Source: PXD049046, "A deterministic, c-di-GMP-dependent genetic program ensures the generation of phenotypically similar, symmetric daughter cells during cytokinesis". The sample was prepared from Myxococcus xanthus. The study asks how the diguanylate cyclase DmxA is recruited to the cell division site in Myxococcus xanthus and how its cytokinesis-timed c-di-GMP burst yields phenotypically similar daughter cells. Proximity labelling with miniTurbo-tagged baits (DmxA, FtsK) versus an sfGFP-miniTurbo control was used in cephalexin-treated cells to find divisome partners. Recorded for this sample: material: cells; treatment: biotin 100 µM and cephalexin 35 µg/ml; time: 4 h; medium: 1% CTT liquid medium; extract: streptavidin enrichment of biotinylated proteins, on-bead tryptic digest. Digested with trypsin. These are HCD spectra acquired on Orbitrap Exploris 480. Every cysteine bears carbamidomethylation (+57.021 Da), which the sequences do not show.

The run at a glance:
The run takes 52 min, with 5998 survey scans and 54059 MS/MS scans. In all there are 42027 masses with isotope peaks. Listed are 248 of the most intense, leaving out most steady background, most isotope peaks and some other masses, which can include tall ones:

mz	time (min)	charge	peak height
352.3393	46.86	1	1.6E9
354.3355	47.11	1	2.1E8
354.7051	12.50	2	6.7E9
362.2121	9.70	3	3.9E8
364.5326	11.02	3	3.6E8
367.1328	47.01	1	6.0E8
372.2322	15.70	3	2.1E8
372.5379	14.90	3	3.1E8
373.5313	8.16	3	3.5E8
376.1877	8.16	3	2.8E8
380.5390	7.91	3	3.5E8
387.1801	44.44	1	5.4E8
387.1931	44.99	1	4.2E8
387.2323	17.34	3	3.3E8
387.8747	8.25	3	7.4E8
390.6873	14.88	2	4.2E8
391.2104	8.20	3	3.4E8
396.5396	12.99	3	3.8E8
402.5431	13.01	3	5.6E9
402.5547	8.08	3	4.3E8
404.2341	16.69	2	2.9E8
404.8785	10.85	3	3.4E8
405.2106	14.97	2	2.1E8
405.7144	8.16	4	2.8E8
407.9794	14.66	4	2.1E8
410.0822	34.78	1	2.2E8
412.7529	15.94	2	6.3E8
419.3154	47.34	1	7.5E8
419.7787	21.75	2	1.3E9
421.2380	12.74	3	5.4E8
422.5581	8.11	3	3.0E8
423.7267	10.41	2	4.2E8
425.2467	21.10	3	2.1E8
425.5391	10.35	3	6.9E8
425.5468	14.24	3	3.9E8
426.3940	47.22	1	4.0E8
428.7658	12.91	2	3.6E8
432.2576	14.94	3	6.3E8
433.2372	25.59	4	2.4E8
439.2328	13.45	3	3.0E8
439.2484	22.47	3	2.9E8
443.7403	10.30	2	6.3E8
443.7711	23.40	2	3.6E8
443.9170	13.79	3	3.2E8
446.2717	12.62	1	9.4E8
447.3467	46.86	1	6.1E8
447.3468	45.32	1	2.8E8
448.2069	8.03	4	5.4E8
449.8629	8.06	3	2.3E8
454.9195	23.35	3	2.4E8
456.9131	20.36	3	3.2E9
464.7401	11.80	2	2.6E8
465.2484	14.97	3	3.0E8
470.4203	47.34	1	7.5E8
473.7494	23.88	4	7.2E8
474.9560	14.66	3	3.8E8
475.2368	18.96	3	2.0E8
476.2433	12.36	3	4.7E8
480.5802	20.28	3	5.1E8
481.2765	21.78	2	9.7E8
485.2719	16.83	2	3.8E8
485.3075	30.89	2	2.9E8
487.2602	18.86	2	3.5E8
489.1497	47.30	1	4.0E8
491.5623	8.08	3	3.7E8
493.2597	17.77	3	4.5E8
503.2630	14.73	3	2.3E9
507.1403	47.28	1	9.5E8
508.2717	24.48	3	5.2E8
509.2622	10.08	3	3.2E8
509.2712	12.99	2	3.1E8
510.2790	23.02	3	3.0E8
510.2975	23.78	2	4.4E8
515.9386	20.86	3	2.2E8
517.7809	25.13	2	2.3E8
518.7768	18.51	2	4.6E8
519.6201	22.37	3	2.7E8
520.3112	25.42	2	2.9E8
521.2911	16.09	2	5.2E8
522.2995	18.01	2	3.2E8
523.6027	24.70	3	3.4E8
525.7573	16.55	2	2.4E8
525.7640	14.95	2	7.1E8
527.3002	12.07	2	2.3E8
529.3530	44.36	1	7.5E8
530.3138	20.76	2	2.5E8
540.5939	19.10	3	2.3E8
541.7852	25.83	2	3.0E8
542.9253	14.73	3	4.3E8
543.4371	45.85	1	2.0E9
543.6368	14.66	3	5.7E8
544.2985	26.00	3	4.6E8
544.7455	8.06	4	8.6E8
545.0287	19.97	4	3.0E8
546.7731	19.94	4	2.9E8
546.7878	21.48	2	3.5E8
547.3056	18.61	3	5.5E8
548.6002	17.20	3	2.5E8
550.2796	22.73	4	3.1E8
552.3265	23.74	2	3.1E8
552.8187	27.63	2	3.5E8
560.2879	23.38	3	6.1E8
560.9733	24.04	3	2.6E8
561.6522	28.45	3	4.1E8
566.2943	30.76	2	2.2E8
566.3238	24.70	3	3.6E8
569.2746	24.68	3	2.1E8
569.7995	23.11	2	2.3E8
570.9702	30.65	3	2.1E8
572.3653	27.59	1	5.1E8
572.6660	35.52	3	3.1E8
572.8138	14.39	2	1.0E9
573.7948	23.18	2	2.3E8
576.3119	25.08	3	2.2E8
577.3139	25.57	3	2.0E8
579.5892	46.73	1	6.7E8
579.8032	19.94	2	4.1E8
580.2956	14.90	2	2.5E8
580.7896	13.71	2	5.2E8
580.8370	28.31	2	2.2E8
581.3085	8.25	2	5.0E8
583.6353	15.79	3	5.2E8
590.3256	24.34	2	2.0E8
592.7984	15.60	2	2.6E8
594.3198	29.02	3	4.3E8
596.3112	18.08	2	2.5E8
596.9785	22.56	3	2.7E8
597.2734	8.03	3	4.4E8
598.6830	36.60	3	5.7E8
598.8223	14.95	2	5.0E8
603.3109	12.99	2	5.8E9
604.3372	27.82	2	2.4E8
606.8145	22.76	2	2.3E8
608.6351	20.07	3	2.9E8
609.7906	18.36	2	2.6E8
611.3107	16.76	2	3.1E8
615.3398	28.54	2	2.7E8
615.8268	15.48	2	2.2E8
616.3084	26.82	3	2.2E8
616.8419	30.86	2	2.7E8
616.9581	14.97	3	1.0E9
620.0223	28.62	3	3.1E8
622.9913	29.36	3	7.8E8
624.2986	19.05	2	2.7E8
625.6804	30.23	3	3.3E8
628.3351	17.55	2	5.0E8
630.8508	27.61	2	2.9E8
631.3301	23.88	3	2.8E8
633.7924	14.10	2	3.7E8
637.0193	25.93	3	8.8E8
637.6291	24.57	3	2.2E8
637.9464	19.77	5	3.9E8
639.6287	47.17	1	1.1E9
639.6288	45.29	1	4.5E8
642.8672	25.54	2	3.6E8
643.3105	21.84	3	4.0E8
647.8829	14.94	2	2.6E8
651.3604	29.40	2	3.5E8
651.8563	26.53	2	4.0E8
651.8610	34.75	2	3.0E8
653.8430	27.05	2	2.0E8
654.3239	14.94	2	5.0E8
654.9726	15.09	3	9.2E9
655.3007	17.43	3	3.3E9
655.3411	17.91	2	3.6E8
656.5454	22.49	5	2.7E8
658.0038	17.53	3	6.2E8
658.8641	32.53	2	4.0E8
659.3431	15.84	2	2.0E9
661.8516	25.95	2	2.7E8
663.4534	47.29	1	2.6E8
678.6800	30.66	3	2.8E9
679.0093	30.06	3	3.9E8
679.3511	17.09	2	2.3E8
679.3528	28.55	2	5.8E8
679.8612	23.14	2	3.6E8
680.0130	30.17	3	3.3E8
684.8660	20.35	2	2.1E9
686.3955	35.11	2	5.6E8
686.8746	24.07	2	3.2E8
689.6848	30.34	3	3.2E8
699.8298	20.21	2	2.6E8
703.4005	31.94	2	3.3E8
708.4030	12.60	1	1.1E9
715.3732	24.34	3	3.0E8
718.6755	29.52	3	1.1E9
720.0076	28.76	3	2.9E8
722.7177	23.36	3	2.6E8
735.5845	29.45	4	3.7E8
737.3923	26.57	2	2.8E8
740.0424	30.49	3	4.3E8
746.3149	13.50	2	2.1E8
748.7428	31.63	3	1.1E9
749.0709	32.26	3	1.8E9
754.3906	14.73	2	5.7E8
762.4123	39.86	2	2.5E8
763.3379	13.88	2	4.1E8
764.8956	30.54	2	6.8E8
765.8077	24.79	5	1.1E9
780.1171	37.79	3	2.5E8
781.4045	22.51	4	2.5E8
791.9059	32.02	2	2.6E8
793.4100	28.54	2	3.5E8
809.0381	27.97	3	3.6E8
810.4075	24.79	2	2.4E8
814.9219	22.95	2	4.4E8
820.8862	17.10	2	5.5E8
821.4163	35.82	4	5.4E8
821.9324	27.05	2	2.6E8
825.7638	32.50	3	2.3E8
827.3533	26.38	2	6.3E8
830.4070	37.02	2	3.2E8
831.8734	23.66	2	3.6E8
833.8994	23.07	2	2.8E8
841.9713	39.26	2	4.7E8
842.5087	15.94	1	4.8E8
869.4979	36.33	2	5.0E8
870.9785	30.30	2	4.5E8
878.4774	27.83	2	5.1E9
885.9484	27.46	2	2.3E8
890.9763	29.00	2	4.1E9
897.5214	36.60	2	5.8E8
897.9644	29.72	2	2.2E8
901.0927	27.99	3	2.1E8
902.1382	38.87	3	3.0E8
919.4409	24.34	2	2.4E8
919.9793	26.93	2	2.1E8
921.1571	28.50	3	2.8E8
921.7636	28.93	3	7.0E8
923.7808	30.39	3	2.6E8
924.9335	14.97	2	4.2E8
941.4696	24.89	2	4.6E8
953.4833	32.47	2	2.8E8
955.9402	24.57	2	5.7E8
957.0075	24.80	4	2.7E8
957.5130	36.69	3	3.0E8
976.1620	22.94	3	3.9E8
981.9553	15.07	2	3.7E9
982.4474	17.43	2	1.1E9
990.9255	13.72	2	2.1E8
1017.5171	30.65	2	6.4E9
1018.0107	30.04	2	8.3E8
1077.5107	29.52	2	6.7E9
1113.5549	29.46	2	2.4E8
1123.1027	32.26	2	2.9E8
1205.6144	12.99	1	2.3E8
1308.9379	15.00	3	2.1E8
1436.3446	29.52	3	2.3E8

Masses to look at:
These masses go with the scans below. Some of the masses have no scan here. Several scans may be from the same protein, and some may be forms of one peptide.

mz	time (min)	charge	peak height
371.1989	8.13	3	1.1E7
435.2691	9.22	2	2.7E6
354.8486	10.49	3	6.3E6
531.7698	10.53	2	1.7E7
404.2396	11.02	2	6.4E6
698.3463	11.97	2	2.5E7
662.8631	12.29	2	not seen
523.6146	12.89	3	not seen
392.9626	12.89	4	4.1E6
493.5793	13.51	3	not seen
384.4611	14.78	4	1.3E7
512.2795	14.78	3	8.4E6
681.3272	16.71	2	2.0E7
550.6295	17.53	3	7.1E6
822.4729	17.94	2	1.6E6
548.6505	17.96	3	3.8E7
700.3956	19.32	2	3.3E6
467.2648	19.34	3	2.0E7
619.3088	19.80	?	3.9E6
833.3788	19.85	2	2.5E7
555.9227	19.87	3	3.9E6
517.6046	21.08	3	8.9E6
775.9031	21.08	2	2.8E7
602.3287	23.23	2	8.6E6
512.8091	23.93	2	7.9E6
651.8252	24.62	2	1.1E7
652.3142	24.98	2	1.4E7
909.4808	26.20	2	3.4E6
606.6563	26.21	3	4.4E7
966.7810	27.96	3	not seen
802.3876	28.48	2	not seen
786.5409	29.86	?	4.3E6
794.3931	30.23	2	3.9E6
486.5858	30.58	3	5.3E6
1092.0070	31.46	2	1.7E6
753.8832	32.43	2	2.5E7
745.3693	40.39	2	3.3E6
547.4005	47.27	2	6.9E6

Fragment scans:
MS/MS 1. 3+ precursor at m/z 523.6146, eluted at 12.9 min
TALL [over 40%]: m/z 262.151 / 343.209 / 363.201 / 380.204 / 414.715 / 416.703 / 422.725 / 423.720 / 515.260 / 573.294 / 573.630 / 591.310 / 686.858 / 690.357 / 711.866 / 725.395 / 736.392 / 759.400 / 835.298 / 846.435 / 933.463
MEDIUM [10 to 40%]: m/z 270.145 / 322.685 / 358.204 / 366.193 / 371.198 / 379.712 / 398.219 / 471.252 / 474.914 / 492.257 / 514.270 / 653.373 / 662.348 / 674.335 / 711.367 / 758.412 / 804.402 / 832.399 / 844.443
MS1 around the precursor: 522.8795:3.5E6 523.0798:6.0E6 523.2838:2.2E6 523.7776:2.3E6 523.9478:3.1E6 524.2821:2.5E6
Peak assignments: 343.209 -> y3; 515.260 -> y5; 725.395 -> y7; 363.201 -> y7²⁺; 686.858 -> y13²⁺; 736.392 -> y14²⁺; 322.685 -> b6²⁺; 358.204 -> b7²⁺; 844.443 -> b8; 422.725 -> b8²⁺; 471.252 -> b9²⁺
What it could be:
* PVGRPHAEPLGDAPR (0.99)
From: DUF6484 domain-containing protein (MXAN_2094, Q1DAK1)

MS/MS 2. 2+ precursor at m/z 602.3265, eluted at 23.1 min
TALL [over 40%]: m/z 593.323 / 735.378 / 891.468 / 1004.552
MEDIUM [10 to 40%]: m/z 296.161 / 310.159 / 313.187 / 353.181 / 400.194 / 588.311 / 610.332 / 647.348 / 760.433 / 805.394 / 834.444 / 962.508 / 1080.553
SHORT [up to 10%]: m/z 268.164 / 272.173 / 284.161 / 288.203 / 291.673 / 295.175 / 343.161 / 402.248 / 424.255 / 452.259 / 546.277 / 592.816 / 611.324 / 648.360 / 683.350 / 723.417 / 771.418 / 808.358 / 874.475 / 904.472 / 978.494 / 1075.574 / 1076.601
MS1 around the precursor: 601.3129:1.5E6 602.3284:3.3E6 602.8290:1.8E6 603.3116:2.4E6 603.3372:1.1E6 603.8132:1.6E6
Peak assignments: 288.203 -> y2; 402.248 -> y3; 588.311 -> y5; 735.378 -> y6; 834.444 -> y7; 891.468 -> y8; 1004.552 -> y9; 313.187 -> b3; 295.175 -> b3-H2O; 296.161 -> b3-NH3; 353.181 -> b4-NH3; 593.323 -> precursor-H2O²⁺
What it could be:
* QAIGVFGENLR (0.99)
From: RNA-binding transcriptional accessory protein (BHS09_06870, A0AAE6FWL5)

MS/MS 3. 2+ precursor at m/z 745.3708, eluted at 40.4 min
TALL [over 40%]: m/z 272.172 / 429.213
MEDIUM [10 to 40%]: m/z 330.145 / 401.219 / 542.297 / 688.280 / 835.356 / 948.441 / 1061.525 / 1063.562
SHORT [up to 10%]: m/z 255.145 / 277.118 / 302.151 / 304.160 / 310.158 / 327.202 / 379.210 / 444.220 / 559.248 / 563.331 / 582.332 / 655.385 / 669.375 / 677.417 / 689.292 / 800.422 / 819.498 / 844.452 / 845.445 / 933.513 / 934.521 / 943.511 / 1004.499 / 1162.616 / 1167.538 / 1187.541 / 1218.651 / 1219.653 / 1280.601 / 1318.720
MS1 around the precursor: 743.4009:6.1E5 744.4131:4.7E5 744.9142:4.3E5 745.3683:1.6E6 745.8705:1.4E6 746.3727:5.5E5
Peak assignments: 272.172 -> y2; 444.220 -> y4; 559.248 -> y5; 835.356 -> y7; 948.441 -> y8; 1061.525 -> y9; 330.145 -> b3; 429.213 -> b4; 542.297 -> b5; 655.385 -> b6; 255.145 -> y2-NH3; 302.151 -> a3; 401.219 -> a4; 277.118 -> int FE
What it could be:
* [-17.0265]-QFAVLLFEDGDPR (0.99)
From: DUF6484 domain-containing protein (MXAN_2094, Q1DAK1)
Further peaks fit a co-eluting peptide: GIVGVEDAALALFGR (2+), giving 327.202 -> b4; 379.210 -> y3; 563.331 -> y5; 933.513 -> y9; 1218.651 -> y12

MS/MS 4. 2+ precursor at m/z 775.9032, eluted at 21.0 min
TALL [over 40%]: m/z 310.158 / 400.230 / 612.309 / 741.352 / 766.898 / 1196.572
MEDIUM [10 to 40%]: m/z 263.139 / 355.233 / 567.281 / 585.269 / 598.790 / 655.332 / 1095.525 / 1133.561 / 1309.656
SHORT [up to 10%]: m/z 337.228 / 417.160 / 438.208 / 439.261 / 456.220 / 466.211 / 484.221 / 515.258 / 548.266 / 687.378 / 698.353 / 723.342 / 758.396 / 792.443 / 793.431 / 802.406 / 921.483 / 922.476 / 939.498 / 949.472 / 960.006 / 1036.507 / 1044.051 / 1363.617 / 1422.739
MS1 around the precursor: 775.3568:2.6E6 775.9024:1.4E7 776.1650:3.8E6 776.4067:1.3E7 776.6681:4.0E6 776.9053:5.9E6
Peak assignments: 400.230 -> y4; 515.258 -> y5; 612.309 -> y6; 741.352 -> y7; 1095.525 -> y8; 548.266 -> y8²⁺; 1196.572 -> y9; 598.790 -> y9²⁺; 1309.656 -> y10; 655.332 -> y10²⁺; 1422.739 -> y11; 355.233 -> b3; 939.498 -> b6; 723.342 -> y7-H2O; 792.443 -> b5-H2O; 793.431 -> b5-NH3; 921.483 -> b6-H2O; 922.476 -> b6-NH3; 1133.561 -> b8-H2O; 567.281 -> b8-H2O²⁺; 766.898 -> precursor-H2O²⁺; 466.211 -> int K[+226.0776]E-H2O; 484.221 -> int K[+226.0776]E; 585.269 -> int TK[+226.0776]E; 698.353 -> int ITK[+226.0776]E
What it could be:
* QLITK[+226.0776]EPDPAGR (0.90)
From: Uncharacterized protein (MXAN_0810, Q1DE50)

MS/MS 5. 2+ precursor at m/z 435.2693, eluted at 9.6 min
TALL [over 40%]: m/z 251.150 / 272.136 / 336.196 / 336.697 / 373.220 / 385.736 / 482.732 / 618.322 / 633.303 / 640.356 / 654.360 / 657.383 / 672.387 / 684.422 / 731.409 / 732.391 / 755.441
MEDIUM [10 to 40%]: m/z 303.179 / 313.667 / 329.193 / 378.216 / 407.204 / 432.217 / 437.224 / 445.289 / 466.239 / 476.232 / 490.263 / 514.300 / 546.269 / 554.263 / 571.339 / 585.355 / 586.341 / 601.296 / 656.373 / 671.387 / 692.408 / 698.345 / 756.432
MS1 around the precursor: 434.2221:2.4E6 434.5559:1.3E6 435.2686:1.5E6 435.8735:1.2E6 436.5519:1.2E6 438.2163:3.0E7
Peak assignments: 586.341 -> y5; 657.383 -> y6; 329.193 -> y6²⁺; 385.736 -> y7²⁺; 640.356 -> y6-NH3
What it could be:
* VLATGRPR (0.65)
* something unlisted (0.35)
From: Glyoxalase (MXAN_2224, Q1DA78), if the peptide is right
Further peaks fit a co-eluting peptide: HLQSVER (2+), giving 251.150 -> b2; 466.239 -> b4; 490.263 -> y4; 618.322 -> y5; 731.409 -> y6

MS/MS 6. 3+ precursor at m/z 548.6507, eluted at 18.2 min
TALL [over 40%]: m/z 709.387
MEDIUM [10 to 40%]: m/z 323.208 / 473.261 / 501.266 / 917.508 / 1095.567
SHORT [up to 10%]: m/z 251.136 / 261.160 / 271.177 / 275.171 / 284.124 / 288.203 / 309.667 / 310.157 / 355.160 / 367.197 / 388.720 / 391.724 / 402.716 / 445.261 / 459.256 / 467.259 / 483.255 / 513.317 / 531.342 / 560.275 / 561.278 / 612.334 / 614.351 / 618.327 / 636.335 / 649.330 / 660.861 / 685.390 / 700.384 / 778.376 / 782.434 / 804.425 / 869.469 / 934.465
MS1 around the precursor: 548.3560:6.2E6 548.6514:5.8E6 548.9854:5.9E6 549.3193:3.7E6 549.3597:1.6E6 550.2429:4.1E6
Peak assignments: 275.171 -> y3; 501.266 -> y5; 251.136 -> y5²⁺; 614.351 -> y6; 685.390 -> y7; 782.434 -> y8; 391.724 -> y8²⁺; 869.469 -> y9; 1095.567 -> y11; 612.334 -> y12²⁺; 660.861 -> y13²⁺; 709.387 -> y14²⁺; 473.261 -> y14³⁺; 483.255 -> y5-H2O; 700.384 -> y14-H2O²⁺; 284.124 -> int PEG; 323.208 -> int PPK; 355.160 -> int PEGA; 636.335 -> int PPKPES
What it could be:
* ILPPKPESPALPEGAK (0.99)
From: Uncharacterized protein (MXAN_0810, Q1DE50)

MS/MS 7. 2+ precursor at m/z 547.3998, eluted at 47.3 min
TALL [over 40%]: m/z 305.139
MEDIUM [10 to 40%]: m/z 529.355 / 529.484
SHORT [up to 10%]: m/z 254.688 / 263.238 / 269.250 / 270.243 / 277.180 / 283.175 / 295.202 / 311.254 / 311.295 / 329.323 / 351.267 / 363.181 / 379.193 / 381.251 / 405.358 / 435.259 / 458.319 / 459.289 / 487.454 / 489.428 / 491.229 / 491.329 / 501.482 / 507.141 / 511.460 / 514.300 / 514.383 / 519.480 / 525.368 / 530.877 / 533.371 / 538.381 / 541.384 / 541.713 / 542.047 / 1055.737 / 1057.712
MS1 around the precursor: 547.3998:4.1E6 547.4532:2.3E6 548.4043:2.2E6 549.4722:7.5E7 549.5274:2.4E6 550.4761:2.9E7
Peak assignments: none made
What it could be: no peptide assigned

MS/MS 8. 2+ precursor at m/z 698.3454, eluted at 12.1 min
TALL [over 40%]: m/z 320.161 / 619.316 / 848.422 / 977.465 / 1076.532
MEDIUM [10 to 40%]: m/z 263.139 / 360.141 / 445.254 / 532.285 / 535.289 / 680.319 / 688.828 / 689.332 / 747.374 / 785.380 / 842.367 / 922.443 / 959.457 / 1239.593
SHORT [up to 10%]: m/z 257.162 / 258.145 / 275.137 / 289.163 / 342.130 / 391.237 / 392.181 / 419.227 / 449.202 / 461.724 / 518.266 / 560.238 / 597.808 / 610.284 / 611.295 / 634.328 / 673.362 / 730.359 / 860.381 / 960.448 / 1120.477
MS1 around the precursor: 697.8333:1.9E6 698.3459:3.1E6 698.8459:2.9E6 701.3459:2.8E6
Peak assignments: 289.163 -> y2; 445.254 -> y4; 532.285 -> y5; 619.316 -> y6; 747.374 -> y7; 848.422 -> y8; 977.465 -> y9; 1076.532 -> y10; 1239.593 -> y11; 320.161 -> b3; 419.227 -> b4; 959.457 -> y9-H2O; 611.295 -> y11-H2O²⁺; 391.237 -> a4; 263.139 -> int VY; 392.181 -> int YVE
What it could be:
* GVYVETQSSGVNR (0.99)
From: DUF6484 domain-containing protein (MXAN_2094, Q1DAK1)
Further peaks fit a co-eluting peptide: ETEIHSYPYQK (2+), giving 360.141 -> b3; 535.289 -> y4; 610.284 -> b5; 785.380 -> y6; 860.381 -> b7; 922.443 -> y7

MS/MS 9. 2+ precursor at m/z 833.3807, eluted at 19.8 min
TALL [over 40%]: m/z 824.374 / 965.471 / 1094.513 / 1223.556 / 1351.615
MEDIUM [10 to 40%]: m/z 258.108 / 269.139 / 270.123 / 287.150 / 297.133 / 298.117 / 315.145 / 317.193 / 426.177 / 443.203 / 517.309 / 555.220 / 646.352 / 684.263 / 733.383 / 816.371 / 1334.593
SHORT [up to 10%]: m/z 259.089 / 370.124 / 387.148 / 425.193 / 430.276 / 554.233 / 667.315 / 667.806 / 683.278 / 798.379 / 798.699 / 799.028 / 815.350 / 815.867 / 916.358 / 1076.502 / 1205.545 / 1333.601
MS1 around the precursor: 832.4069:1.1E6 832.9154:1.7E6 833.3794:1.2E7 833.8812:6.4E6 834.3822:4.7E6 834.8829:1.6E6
Peak assignments: 317.193 -> y3; 430.276 -> y4; 517.309 -> y5; 646.352 -> y6; 733.383 -> y7; 965.471 -> y9; 1094.513 -> y10; 1223.556 -> y11; 1351.615 -> y12; 315.145 -> b2; 443.203 -> b3; 1076.502 -> y10-H2O; 1205.545 -> y11-H2O; 1333.601 -> y12-H2O; 1334.593 -> y12-NH3; 297.133 -> b2-H2O; 298.117 -> b2-NH3; 425.193 -> b3-H2O; 426.177 -> b3-NH3; 554.233 -> b4-H2O; 555.220 -> b4-NH3; 683.278 -> b5-H2O; 684.263 -> b5-NH3; 916.358 -> b7-NH3; 287.150 -> a2; 824.374 -> precursor-H2O²⁺; 258.108 -> int QE; 387.148 -> int QEE
What it could be:
* QWQEEMTSESLAAR (0.99)
From: Uncharacterized protein (MXAN_0810, Q1DE50)

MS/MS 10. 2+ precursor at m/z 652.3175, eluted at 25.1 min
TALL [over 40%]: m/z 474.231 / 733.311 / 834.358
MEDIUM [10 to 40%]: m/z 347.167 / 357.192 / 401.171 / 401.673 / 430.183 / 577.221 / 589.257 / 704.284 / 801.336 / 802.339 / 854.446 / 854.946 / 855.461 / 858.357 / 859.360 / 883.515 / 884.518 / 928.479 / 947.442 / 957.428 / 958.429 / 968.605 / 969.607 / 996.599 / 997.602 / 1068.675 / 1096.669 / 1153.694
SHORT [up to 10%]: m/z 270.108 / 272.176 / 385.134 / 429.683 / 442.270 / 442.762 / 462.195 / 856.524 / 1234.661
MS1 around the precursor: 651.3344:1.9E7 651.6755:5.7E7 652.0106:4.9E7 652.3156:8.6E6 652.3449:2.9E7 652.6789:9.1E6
Peak assignments: 347.167 -> y3; 462.195 -> y4; 577.221 -> y5; 733.311 -> y7; 834.358 -> y8; 947.442 -> y9; 357.192 -> b3
What it could be:
* LGWLTGVDDN[+0.9840]GR (0.95)
From: DUF6484 domain-containing protein (MXAN_2094, Q1DAK1)

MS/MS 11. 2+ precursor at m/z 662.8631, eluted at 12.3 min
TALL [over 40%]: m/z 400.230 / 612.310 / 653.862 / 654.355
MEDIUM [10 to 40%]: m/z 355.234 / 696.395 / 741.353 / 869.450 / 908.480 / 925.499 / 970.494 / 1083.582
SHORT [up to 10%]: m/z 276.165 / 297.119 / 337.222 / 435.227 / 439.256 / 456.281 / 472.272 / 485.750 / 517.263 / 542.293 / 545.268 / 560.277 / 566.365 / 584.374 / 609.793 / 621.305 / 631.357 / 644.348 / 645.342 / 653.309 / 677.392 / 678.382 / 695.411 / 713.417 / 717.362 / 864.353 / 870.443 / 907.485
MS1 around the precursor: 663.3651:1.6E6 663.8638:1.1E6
Against scan 4, this peptide measures about 226.08 Da lighter. Shared peaks include scan 4's b3, y4, y6 and y7. Shifted by that mass, divided by the ion's charge: scan 4's b6 to 713.417, y8 to 869.450, y8²⁺ to 435.227, y9 to 970.494, y9²⁺ to 485.750.
Peak assignments: 400.230 -> y4; 612.310 -> y6; 741.353 -> y7; 869.450 -> y8; 435.227 -> y8²⁺; 970.494 -> y9; 485.750 -> y9²⁺; 1083.582 -> y10; 542.293 -> y10²⁺; 355.234 -> b3; 456.281 -> b4; 584.374 -> b5; 713.417 -> b6; 925.499 -> b8; 337.222 -> b3-H2O; 439.256 -> b4-NH3; 566.365 -> b5-H2O; 695.411 -> b6-H2O; 696.395 -> b6-NH3; 907.485 -> b8-H2O; 908.480 -> b8-NH3; 653.862 -> precursor-H2O²⁺; 654.355 -> precursor-NH3²⁺; 472.272 -> int ITKE
What it could be:
* QLITKEPDPAGR (0.99)
From: Uncharacterized protein (MXAN_0810, Q1DE50)

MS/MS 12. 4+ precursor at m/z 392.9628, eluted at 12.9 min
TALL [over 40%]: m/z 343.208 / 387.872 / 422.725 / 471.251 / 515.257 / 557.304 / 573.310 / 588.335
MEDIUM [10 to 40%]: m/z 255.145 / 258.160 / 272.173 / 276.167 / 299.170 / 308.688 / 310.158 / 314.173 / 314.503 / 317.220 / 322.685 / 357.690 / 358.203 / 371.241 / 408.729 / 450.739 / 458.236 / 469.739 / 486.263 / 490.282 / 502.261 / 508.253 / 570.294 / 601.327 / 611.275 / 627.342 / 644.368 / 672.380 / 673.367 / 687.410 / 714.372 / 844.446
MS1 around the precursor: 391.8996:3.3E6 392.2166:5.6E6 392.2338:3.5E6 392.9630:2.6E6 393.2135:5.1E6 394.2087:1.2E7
Same neutral mass as scan 1, in a different charge state and at about the same time. Shared peaks include that scan's b6²⁺, b7²⁺, b8, b8²⁺, b9²⁺, y3 and y5.
Peak assignments: 272.173 -> y2; 343.208 -> y3; 458.236 -> y4; 515.257 -> y5; 644.368 -> b6; 322.685 -> b6²⁺; 358.203 -> b7²⁺; 844.446 -> b8; 422.725 -> b8²⁺; 471.251 -> b9²⁺; 314.503 -> b9³⁺; 255.145 -> y2-NH3; 490.282 -> b5-NH3; 314.173 -> b6-NH3²⁺
What it could be:
* PVGRPHAEPLGDAPR (0.99)
From: DUF6484 domain-containing protein (MXAN_2094, Q1DAK1)

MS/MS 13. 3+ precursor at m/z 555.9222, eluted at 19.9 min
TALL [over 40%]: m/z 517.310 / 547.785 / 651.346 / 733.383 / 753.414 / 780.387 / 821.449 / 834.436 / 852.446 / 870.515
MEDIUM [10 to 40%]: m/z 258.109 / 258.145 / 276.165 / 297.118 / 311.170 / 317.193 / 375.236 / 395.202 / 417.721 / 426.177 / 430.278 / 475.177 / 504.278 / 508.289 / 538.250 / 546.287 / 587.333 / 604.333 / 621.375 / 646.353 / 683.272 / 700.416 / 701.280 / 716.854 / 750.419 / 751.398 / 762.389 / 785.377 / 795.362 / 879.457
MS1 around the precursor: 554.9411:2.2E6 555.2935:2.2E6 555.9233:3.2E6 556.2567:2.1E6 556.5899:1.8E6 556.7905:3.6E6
The same neutral mass as scan 9, at another charge and at about the same time. Recurring here: that scan's y3, y4, y5, y6 and y7.
Peak assignments: 317.193 -> y3; 430.278 -> y4; 517.310 -> y5; 646.353 -> y6; 733.383 -> y7; 834.436 -> y8; 417.721 -> y8²⁺; 426.177 -> b3-NH3; 683.272 -> b5-H2O
What it could be:
* QWQEEMTSESLAAR (0.99)
From: Uncharacterized protein (MXAN_0810, Q1DE50)
Further peaks fit a co-eluting peptide: QYAELIYGR (2+), giving 395.202 -> y3; 508.289 -> y4; 621.375 -> y5; 750.419 -> y6; 821.449 -> y7

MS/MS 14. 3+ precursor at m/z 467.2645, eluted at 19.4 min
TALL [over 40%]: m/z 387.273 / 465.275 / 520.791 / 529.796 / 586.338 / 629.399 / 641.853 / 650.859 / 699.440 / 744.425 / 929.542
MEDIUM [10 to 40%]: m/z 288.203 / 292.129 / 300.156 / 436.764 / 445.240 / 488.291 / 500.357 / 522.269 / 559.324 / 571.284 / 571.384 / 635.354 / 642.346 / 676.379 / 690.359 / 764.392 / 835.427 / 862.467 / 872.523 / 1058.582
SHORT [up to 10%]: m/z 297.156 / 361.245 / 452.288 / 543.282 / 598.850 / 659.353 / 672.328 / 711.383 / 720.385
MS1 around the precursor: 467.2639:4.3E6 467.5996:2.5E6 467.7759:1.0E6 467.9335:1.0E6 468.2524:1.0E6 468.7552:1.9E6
Peak assignments: 288.203 -> y2; 387.273 -> y3; 500.357 -> y4; 629.399 -> y5; 744.425 -> y6; 872.523 -> y7; 436.764 -> y7²⁺; 929.542 -> y8; 465.275 -> y8²⁺; 1058.582 -> y9; 529.796 -> y9²⁺; 586.338 -> y10²⁺; 650.859 -> y11²⁺; 520.791 -> y9-H2O²⁺; 641.853 -> y11-H2O²⁺; 642.346 -> y11-NH3²⁺
What it could be:
* VEIEGKDEIVLR (0.99)
From: DUF6484 domain-containing protein (MXAN_2094, Q1DAK1)
Further peaks fit a co-eluting peptide: VAELFEAR (2+), giving 300.156 -> b3; 522.269 -> y4; 635.354 -> y5; 764.392 -> y6; 835.427 -> y7

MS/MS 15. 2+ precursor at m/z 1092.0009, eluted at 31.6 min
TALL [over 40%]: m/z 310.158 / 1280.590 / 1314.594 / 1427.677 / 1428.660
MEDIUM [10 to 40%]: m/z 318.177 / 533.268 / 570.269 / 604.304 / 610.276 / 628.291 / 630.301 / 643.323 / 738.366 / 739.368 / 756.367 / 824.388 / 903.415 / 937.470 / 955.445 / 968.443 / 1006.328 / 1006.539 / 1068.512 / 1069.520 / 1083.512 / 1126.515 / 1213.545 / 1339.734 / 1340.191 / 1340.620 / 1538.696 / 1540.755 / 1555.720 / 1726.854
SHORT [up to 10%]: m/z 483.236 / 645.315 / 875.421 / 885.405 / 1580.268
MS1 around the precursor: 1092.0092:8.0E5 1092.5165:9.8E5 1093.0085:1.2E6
Peak assignments: 318.177 -> y4; 533.268 -> y6; 604.304 -> y7; 824.388 -> y9; 937.470 -> y10; 1068.512 -> y11; 1280.590 -> y13; 1555.720 -> y15; 955.445 -> y16²⁺; 628.291 -> b3; 903.415 -> b5; 1538.696 -> y15-NH3; 610.276 -> b3-H2O; 885.405 -> b5-H2O; 875.421 -> a5; 483.236 -> int K[+226.0776]Q; 570.269 -> int SK[+226.0776]Q; 1069.520 -> y11 isotope
What it could be:
* WSK[+226.0776]QFPDMIGYASQGGGK (0.90)
From: Uncharacterized protein (MXAN_0810, Q1DE50)

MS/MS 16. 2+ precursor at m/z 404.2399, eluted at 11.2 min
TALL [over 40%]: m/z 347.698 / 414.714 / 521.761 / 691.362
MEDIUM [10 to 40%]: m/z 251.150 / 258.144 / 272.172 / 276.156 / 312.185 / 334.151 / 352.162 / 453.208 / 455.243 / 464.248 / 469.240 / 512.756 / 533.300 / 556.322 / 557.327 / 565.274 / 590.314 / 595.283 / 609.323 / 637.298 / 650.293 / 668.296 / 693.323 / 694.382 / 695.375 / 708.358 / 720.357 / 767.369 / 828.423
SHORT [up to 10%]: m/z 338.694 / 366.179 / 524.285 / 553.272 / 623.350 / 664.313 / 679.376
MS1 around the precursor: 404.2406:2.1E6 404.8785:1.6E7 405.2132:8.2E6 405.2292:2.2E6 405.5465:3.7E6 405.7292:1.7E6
Peak assignments: none made
What it could be: unassigned

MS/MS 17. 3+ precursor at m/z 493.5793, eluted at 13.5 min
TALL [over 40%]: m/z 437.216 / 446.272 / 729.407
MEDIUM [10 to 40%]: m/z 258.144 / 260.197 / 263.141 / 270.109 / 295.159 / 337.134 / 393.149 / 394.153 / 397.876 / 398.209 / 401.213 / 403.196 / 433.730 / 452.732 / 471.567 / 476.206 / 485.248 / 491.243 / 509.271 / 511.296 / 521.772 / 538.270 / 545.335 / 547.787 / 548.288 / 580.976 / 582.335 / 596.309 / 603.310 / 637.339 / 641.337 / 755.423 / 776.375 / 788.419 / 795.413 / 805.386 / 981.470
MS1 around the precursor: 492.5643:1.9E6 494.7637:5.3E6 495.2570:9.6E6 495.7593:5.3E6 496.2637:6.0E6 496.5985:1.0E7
Peak assignments: 401.213 -> y3; 538.270 -> y4; 637.339 -> y5; 795.413 -> y7; 398.209 -> y7²⁺; 433.730 -> y8²⁺; 981.470 -> y9; 491.243 -> y9²⁺; 547.787 -> y10²⁺; 596.309 -> y11²⁺; 397.876 -> y11³⁺; 270.109 -> b3-H2O; 258.144 -> int SAV
What it could be:
* GTEPLDASAVHPER (0.99)
From: RNA-binding transcriptional accessory protein (BHS09_06870, A0AAE6FWL5)

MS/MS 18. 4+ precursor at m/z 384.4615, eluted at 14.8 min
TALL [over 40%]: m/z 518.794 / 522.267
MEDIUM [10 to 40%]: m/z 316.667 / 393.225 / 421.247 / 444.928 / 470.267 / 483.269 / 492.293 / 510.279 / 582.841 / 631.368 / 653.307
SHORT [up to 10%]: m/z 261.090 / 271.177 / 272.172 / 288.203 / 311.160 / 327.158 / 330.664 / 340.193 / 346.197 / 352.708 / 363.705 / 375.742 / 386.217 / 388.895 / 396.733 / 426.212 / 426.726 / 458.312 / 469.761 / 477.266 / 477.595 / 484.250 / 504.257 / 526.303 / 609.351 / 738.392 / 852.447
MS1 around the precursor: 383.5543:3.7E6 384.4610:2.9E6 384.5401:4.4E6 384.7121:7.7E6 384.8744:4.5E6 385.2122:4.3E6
Peak assignments: 386.217 -> y3; 340.193 -> y5²⁺; 396.733 -> y6²⁺; 470.267 -> y7²⁺; 518.794 -> y8²⁺; 346.197 -> y8³⁺; 582.841 -> y9²⁺; 388.895 -> y9³⁺; 631.368 -> y10²⁺; 421.247 -> y10³⁺; 444.928 -> y11³⁺; 483.269 -> y12³⁺; 510.279 -> y8-NH3²⁺
What it could be:
* SDAPKPFLHRPNR (0.99)
From: Uncharacterized protein (MXAN_0810, Q1DE50)

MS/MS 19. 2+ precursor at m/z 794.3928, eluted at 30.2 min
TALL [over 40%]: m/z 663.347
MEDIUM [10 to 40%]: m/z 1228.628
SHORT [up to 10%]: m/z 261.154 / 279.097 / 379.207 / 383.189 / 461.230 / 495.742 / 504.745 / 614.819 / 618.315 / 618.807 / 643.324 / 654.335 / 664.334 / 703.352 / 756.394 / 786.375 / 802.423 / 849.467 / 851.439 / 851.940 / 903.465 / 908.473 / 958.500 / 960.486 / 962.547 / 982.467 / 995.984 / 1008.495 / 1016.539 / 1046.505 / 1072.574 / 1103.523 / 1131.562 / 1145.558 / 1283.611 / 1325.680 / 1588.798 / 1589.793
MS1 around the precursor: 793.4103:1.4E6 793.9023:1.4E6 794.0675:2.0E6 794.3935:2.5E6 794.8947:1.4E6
Peak assignments: 703.352 -> y6; 802.423 -> y7; 903.465 -> y8; 1016.539 -> y9; 1131.562 -> y10; 1228.628 -> y11; 614.819 -> y11²⁺; 1325.680 -> y12; 663.347 -> y12²⁺; 786.375 -> b7; 654.335 -> y12-H2O²⁺
What it could be:
* FDPPDLTVGEWGVR (0.99)
From: Stringent starvation protein B (BHS09_09805, A0AAE6FY22)

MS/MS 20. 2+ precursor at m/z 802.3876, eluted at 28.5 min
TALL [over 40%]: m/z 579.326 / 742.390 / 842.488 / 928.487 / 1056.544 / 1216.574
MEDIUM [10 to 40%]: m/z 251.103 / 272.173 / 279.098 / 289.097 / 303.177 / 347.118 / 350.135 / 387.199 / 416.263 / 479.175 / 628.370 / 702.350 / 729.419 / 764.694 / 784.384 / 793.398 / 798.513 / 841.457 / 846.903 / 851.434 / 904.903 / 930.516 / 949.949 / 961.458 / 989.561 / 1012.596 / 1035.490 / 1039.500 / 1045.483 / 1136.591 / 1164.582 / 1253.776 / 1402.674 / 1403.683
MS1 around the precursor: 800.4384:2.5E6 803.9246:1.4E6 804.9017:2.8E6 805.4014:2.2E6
Peak assignments: none made
What it could be: not identified

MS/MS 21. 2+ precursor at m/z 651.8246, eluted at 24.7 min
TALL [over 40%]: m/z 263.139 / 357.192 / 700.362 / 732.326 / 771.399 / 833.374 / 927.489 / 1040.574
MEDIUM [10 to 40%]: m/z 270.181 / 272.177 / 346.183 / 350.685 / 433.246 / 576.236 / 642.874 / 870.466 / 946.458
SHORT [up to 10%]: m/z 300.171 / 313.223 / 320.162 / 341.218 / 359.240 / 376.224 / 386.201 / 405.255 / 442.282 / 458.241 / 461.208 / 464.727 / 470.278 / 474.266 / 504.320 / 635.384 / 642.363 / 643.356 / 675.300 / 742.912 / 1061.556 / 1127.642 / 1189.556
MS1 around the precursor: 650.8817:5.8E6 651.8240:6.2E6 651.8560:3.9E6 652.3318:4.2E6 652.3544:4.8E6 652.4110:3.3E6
Against scan 10, this peptide measures about 0.99 Da lighter. Shared peaks include that scan's b3. Shifted by that mass: that scan's y3 to 346.183, y4 to 461.208, y5 to 576.236, y7 to 732.326, y8 to 833.374.
Peak assignments: 346.183 -> y3; 461.208 -> y4; 576.236 -> y5; 675.300 -> y6; 732.326 -> y7; 833.374 -> y8; 946.458 -> y9; 1189.556 -> y11; 357.192 -> b3; 470.278 -> b4; 464.727 -> y9-H2O²⁺; 442.282 -> a4; 458.241 -> int GWLT
What it could be:
* LGWLTGVDDNGR (0.99)
From: DUF6484 domain-containing protein (MXAN_2094, Q1DAK1)
Further peaks fit a co-eluting peptide: YVLGVAPEDLAR (2+), giving 263.139 -> b2; 359.240 -> y3; 376.224 -> b3; 433.246 -> b4; 474.266 -> y4; 700.362 -> y6; 771.399 -> y7; 870.466 -> y8; 927.489 -> y9; 1040.574 -> y10

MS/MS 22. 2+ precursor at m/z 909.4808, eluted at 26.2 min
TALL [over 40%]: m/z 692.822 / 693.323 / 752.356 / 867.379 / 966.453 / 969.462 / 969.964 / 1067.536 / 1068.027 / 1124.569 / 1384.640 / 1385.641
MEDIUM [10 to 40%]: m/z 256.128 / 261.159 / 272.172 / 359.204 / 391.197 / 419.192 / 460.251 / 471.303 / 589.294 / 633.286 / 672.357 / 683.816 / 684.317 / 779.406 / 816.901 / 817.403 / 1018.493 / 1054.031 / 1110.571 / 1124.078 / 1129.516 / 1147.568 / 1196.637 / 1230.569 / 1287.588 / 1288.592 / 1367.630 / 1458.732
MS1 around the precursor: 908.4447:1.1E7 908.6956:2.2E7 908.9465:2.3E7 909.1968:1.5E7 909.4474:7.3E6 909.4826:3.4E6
Peak assignments: 471.303 -> y4; 1196.637 -> y12; 672.357 -> y13²⁺; 1458.732 -> y14; 779.406 -> y15²⁺; 261.159 -> b2
What it could be:
* FLVDFGGNTEGPLPAKR (0.90)
From: DUF6484 domain-containing protein (MXAN_2094, Q1DAK1)
Further peaks fit a co-eluting peptide: KQDTTGQAEIELAAGHTGEPVLPGTYVDYETSPR (4+), giving 272.172 -> y2; 359.204 -> y3; 460.251 -> y4; 589.294 -> y5; 752.356 -> y6; 867.379 -> y7; 966.453 -> y8; 1129.516 -> y9; 1230.569 -> y10; 1287.588 -> y11; 1384.640 -> y12

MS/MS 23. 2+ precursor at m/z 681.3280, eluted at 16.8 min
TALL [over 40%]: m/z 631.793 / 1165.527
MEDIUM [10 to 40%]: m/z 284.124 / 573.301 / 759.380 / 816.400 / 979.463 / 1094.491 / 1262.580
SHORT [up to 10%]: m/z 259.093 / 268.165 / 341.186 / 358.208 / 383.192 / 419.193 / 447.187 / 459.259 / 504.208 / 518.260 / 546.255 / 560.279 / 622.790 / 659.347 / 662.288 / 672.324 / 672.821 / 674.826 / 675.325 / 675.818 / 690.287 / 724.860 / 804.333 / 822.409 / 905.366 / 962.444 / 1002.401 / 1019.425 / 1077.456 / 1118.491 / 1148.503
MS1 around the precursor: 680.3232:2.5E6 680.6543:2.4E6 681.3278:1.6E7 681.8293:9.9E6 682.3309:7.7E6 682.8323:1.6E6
Peak assignments: 358.208 -> y3; 459.259 -> y4; 573.301 -> y5; 759.380 -> y6; 816.400 -> y7; 979.463 -> y8; 1094.491 -> y9; 1165.527 -> y10; 1262.580 -> y11; 631.793 -> y11²⁺; 268.165 -> b3; 383.192 -> b4; 546.255 -> b5; 1118.491 -> b10; 341.186 -> y3-NH3; 962.444 -> y8-NH3; 1077.456 -> y9-NH3; 1148.503 -> y10-NH3; 622.790 -> y11-H2O²⁺; 518.260 -> a5; 672.324 -> precursor-H2O²⁺; 672.821 -> precursor-NH3²⁺; 284.124 -> int PAD; 447.187 -> int PADY; 504.208 -> int PADYG; 690.287 -> int PADYGW
What it could be:
* VPADYGWNTNPK (0.99)
From: Uncharacterized protein (MXAN_0810, Q1DE50)

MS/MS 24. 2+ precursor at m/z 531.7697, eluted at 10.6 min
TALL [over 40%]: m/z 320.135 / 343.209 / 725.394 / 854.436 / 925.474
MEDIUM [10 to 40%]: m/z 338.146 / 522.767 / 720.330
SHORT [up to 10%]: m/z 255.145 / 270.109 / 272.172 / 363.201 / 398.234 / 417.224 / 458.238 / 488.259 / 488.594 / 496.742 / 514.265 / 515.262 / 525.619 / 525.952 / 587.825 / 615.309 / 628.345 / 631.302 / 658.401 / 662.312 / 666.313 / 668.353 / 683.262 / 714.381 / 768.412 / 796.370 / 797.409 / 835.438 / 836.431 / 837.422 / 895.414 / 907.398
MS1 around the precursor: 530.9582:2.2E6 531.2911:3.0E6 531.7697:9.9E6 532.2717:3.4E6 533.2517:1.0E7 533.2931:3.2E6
Relative to scan 1, the neutral mass is about 506.30 Da lighter. Shared peaks include that scan's y3, y5, y7 and y7²⁺. Moved by the same mass: that scan's b8 to 338.146 (b3 here).
Peak assignments: 272.172 -> y2; 343.209 -> y3; 458.238 -> y4; 515.262 -> y5; 628.345 -> y6; 725.394 -> y7; 363.201 -> y7²⁺; 854.436 -> y8; 925.474 -> y9; 338.146 -> b3; 720.330 -> b7; 255.145 -> y2-NH3; 836.431 -> y8-H2O; 320.135 -> b3-H2O; 522.767 -> precursor-H2O²⁺
What it could be:
* HAEPLGDAPR (0.99)
From: DUF6484 domain-containing protein (MXAN_2094, Q1DAK1)

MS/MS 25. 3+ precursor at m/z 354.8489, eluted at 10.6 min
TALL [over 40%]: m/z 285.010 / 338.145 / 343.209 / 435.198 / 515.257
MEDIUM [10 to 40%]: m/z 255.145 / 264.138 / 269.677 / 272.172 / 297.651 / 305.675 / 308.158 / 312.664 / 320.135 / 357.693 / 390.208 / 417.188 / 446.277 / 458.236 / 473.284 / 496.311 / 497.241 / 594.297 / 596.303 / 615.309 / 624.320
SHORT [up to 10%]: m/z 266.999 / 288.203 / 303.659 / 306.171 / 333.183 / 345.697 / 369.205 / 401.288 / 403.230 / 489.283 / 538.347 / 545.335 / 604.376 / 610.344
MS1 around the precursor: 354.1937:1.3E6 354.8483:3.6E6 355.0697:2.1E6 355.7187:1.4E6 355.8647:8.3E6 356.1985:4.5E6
The same neutral mass as scan 24, at another charge and at about the same time. The peaks in common include scan 24's b3, y2, y3, y4 and y5.
Peak assignments: 272.172 -> y2; 343.209 -> y3; 458.236 -> y4; 515.257 -> y5; 338.145 -> b3; 435.198 -> b4; 255.145 -> y2-NH3; 320.135 -> b3-H2O; 417.188 -> b4-H2O
What it could be:
* HAEPLGDAPR (0.99)
From: DUF6484 domain-containing protein (MXAN_2094, Q1DAK1)

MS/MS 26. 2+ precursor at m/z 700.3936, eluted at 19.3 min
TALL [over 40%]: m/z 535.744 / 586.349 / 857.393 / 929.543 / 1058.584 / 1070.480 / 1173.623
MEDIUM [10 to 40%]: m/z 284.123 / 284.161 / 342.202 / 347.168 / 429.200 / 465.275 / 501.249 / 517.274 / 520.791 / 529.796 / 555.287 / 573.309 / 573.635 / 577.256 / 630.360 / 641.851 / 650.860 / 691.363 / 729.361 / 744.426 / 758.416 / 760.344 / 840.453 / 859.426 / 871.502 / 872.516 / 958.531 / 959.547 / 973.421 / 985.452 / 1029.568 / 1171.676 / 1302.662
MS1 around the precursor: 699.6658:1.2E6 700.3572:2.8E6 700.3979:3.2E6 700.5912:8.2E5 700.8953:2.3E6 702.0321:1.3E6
The same neutral mass as scan 14, at another charge and at about the same time. Shared peaks include that scan's y6, y7, y8, y8²⁺, y9, y9²⁺ and y11²⁺.
Peak assignments: 744.426 -> y6; 872.516 -> y7; 929.543 -> y8; 465.275 -> y8²⁺; 1058.584 -> y9; 529.796 -> y9²⁺; 1171.676 -> y10; 650.860 -> y11²⁺; 342.202 -> b3; 520.791 -> y9-H2O²⁺; 641.851 -> y11-H2O²⁺; 429.200 -> int EIEG
What it could be:
* VEIEGKDEIVLR (0.99)
From: DUF6484 domain-containing protein (MXAN_2094, Q1DAK1)
Further peaks fit a co-eluting peptide: PEGSASLQLAVGDR (2+), giving 284.123 -> b3; 347.168 -> y3; 517.274 -> y5; 630.360 -> y6; 758.416 -> y7; 871.502 -> y8; 958.531 -> y9; 1029.568 -> y10; 1173.623 -> y12; 1302.662 -> y13

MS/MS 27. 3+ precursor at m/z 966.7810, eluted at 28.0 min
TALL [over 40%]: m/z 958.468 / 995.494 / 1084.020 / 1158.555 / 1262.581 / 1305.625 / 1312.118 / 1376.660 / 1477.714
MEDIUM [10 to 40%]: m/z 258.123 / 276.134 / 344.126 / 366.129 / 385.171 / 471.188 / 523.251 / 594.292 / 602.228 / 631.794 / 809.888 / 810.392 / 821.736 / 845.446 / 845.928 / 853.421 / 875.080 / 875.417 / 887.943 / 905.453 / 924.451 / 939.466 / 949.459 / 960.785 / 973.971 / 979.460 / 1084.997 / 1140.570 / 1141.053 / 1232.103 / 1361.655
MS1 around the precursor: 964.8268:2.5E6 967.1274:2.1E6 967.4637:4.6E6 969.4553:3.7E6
Compared with scan 23, the neutral mass is about 1536.68 Da heavier. The peaks in common include scan 23's y8, y11 and y11²⁺.
Peak assignments: 979.460 -> y8; 1262.581 -> y11; 631.794 -> y11²⁺; 1361.655 -> y12; 973.971 -> y19²⁺; 1084.020 -> y21²⁺; 1312.118 -> y25²⁺; 875.080 -> y25³⁺; 276.134 -> b2; 1376.660 -> y26-H2O²⁺; 258.123 -> b2-H2O; 471.188 -> b4-NH3; 602.228 -> b5-NH3; 809.888 -> b16-H2O²⁺; 960.785 -> precursor-H2O³⁺; 344.126 -> int PDM; 810.392 -> b16-H2O²⁺ isotope; 875.417 -> y25³⁺ isotope
What it could be:
* QFPDMIGYASQGGGKVPADYGWNTNPK (0.90)
From: Uncharacterized protein (MXAN_0810, Q1DE50)
Further peaks fit a co-eluting peptide: QGTGLTAFYAANSLSNYR (2+), giving 853.421 -> y7; 924.451 -> y8; 995.494 -> y9; 1158.555 -> y10; 1305.625 -> y11; 1477.714 -> y13

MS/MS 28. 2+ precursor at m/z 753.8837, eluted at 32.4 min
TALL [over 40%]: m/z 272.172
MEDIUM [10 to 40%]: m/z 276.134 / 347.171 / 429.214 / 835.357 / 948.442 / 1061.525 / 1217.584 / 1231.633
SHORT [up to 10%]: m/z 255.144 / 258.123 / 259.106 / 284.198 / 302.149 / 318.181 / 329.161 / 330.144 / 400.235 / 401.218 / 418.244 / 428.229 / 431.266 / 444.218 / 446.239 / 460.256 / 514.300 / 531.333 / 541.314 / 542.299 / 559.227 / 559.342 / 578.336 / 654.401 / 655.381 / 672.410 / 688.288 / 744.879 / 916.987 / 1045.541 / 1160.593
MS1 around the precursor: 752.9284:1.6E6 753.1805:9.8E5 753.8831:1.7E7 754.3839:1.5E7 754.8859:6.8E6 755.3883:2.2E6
Against scan 3, the neutral mass is about 17.03 Da heavier. Shared peaks include scan 3's y2, y4, y7, y8 and y9. Shifted by that mass: that scan's b3 to 347.171, b4 to 446.239, b6 to 672.410.
Peak assignments: 272.172 -> y2; 444.218 -> y4; 688.288 -> y6; 835.357 -> y7; 948.442 -> y8; 1061.525 -> y9; 1160.593 -> y10; 1231.633 -> y11; 276.134 -> b2; 347.171 -> b3; 446.239 -> b4; 672.410 -> b6; 255.144 -> y2-NH3; 258.123 -> b2-H2O; 259.106 -> b2-NH3; 329.161 -> b3-H2O; 330.144 -> b3-NH3; 428.229 -> b4-H2O; 429.214 -> b4-NH3; 541.314 -> b5-H2O; 542.299 -> b5-NH3; 654.401 -> b6-H2O; 655.381 -> b6-NH3; 1045.541 -> b9-H2O; 1217.584 -> b11-H2O; 418.244 -> a4; 744.879 -> precursor-H2O²⁺; 284.198 -> int AVL; 318.181 -> int FAV; 431.266 -> int FAVL
What it could be:
* QFAVLLFEDGDPR (0.99)
From: DUF6484 domain-containing protein (MXAN_2094, Q1DAK1)

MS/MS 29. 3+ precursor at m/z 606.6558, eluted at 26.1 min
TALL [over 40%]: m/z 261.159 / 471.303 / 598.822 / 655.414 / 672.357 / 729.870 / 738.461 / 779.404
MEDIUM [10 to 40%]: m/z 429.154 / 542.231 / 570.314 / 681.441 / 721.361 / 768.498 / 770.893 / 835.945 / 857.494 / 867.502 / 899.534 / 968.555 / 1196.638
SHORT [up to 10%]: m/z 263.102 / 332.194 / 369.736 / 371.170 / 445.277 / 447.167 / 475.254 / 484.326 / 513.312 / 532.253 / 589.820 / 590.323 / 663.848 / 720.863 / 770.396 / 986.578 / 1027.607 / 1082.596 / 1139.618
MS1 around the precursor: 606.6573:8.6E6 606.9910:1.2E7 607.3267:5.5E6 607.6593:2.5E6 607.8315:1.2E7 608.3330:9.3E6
The same neutral mass as scan 22, in a different charge state and at about the same time. Recurring here: scan 22's b2, y4, y12, y13²⁺ and y15²⁺.
Peak assignments: 471.303 -> y4; 681.441 -> y6; 738.461 -> y7; 369.736 -> y7²⁺; 867.502 -> y8; 968.555 -> y9; 1082.596 -> y10; 1139.618 -> y11; 570.314 -> y11²⁺; 1196.638 -> y12; 598.822 -> y12²⁺; 672.357 -> y13²⁺; 729.870 -> y14²⁺; 779.404 -> y15²⁺; 835.945 -> y16²⁺; 261.159 -> b2; 475.254 -> b4; 589.820 -> y12-H2O²⁺; 663.848 -> y13-NH3²⁺; 720.863 -> y14-H2O²⁺; 721.361 -> y14-NH3²⁺; 770.396 -> y15-H2O²⁺; 770.893 -> y15-NH3²⁺; 263.102 -> int DF; 590.323 -> y12-H2O²⁺ isotope
What it could be:
* FLVDFGGNTEGPLPAKR (0.99)
From: DUF6484 domain-containing protein (MXAN_2094, Q1DAK1)

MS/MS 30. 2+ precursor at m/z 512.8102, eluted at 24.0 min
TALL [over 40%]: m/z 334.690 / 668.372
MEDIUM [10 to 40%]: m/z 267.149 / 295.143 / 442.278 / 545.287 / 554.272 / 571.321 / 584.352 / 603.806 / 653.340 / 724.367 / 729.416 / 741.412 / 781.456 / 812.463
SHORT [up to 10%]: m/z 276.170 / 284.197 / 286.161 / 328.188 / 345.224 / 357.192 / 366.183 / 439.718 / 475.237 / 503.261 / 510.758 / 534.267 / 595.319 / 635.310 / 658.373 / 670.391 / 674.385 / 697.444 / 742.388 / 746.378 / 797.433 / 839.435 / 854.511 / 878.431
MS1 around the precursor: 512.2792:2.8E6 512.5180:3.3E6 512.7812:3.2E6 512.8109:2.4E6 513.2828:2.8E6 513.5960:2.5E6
Peak assignments: 345.224 -> y3; 442.278 -> y4; 584.352 -> y6; 812.463 -> y8; 328.188 -> b3
What it could be:
* VLDLAAPIGR (0.90)
Further peaks fit a co-eluting peptide: GWLPPEGLR (2+), giving 357.192 -> b3; 571.321 -> y5; 668.372 -> y6; 781.456 -> y7

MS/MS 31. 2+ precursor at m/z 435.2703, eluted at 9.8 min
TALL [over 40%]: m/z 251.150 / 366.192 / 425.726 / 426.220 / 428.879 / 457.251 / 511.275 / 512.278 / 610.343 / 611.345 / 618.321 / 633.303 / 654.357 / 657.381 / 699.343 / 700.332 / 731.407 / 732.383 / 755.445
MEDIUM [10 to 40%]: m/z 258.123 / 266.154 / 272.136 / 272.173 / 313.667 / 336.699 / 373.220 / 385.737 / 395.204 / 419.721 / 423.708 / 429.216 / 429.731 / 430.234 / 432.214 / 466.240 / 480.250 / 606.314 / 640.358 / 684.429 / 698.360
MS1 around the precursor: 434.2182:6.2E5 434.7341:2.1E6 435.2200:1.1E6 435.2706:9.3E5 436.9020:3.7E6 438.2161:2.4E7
Peak assignments: 272.173 -> y2; 657.381 -> y6; 385.737 -> y7²⁺; 640.358 -> y6-NH3
What it could be:
* VLATGRPR (0.65)
* something unlisted (0.35)
From: Glyoxalase (MXAN_2224, Q1DA78), if the peptide is right

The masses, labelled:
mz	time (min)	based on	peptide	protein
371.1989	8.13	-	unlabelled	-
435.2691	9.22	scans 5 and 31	VLATGRPR (uncertain)	Glyoxalase (Q1DA78), if the peptide is right
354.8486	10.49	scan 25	HAEPLGDAPR	DUF6484 domain-containing protein (Q1DAK1)
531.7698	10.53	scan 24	HAEPLGDAPR	DUF6484 domain-containing protein (Q1DAK1)
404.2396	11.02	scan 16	unlabelled	-
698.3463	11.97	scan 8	GVYVETQSSGVNR	DUF6484 domain-containing protein (Q1DAK1)
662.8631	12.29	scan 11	QLITKEPDPAGR	Uncharacterized protein (Q1DE50)
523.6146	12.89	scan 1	PVGRPHAEPLGDAPR	DUF6484 domain-containing protein (Q1DAK1)
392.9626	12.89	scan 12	PVGRPHAEPLGDAPR	DUF6484 domain-containing protein (Q1DAK1)
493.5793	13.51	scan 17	GTEPLDASAVHPER	RNA-binding transcriptional accessory protein (A0AAE6FWL5)
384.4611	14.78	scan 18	SDAPKPFLHRPNR	Uncharacterized protein (Q1DE50)
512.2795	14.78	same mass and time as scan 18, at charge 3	SDAPKPFLHRPNR	Uncharacterized protein (Q1DE50)
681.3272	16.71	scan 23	VPADYGWNTNPK	Uncharacterized protein (Q1DE50)
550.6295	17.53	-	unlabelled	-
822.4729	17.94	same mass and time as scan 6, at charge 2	ILPPKPESPALPEGAK	Uncharacterized protein (Q1DE50)
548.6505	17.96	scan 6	ILPPKPESPALPEGAK	Uncharacterized protein (Q1DE50)
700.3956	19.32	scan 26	VEIEGKDEIVLR	DUF6484 domain-containing protein (Q1DAK1)
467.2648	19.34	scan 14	VEIEGKDEIVLR	DUF6484 domain-containing protein (Q1DAK1)
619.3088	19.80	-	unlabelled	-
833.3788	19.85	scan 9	QWQEEMTSESLAAR	Uncharacterized protein (Q1DE50)
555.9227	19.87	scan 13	QWQEEMTSESLAAR	Uncharacterized protein (Q1DE50)
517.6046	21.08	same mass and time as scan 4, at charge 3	QLITK[+226.0776]EPDPAGR	Uncharacterized protein (Q1DE50)
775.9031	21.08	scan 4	QLITK[+226.0776]EPDPAGR	Uncharacterized protein (Q1DE50)
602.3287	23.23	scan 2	QAIGVFGENLR	RNA-binding transcriptional accessory protein (A0AAE6FWL5)
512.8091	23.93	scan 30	VLDLAAPIGR	-
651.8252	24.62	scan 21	LGWLTGVDDNGR	DUF6484 domain-containing protein (Q1DAK1)
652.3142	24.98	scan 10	LGWLTGVDDN[+0.9840]GR	DUF6484 domain-containing protein (Q1DAK1)
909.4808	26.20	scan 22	FLVDFGGNTEGPLPAKR	DUF6484 domain-containing protein (Q1DAK1)
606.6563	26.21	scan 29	FLVDFGGNTEGPLPAKR	DUF6484 domain-containing protein (Q1DAK1)
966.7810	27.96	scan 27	QFPDMIGYASQGGGKVPADYGWNTNPK	Uncharacterized protein (Q1DE50)
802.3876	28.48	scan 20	unlabelled	-
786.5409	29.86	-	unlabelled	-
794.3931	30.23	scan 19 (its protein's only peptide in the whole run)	FDPPDLTVGEWGVR	Stringent starvation protein B (A0AAE6FY22) (rests on one peptide)
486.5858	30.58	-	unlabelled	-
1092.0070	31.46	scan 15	WSK[+226.0776]QFPDMIGYASQGGGK	Uncharacterized protein (Q1DE50)
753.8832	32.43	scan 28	QFAVLLFEDGDPR	DUF6484 domain-containing protein (Q1DAK1)
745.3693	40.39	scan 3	[-17.0265]-QFAVLLFEDGDPR	DUF6484 domain-containing protein (Q1DAK1)
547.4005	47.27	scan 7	unlabelled	-

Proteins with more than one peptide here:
- Scans 1, 3, 8, 10, 12, 14, 21, 22, 24, 25, 26, 28 and 29: 7 peptides of DUF6484 domain-containing protein (MXAN_2094, Q1DAK1). These scans cover residues 4-18, 26-54, 71-83, 127-138 and 156-168 of its 177 residues.
- Scans 2 and 17: 2 peptides of RNA-binding transcriptional accessory protein (BHS09_06870, A0AAE6FWL5). These scans cover residues 298-308 and 551-564 of its 784 residues.
- Scans 4, 6, 9, 11, 13, 15, 18, 23 and 27: 7 peptides of Uncharacterized protein (MXAN_0810, Q1DE50). These scans cover residues 2-70 and 76-91 of its 97 residues.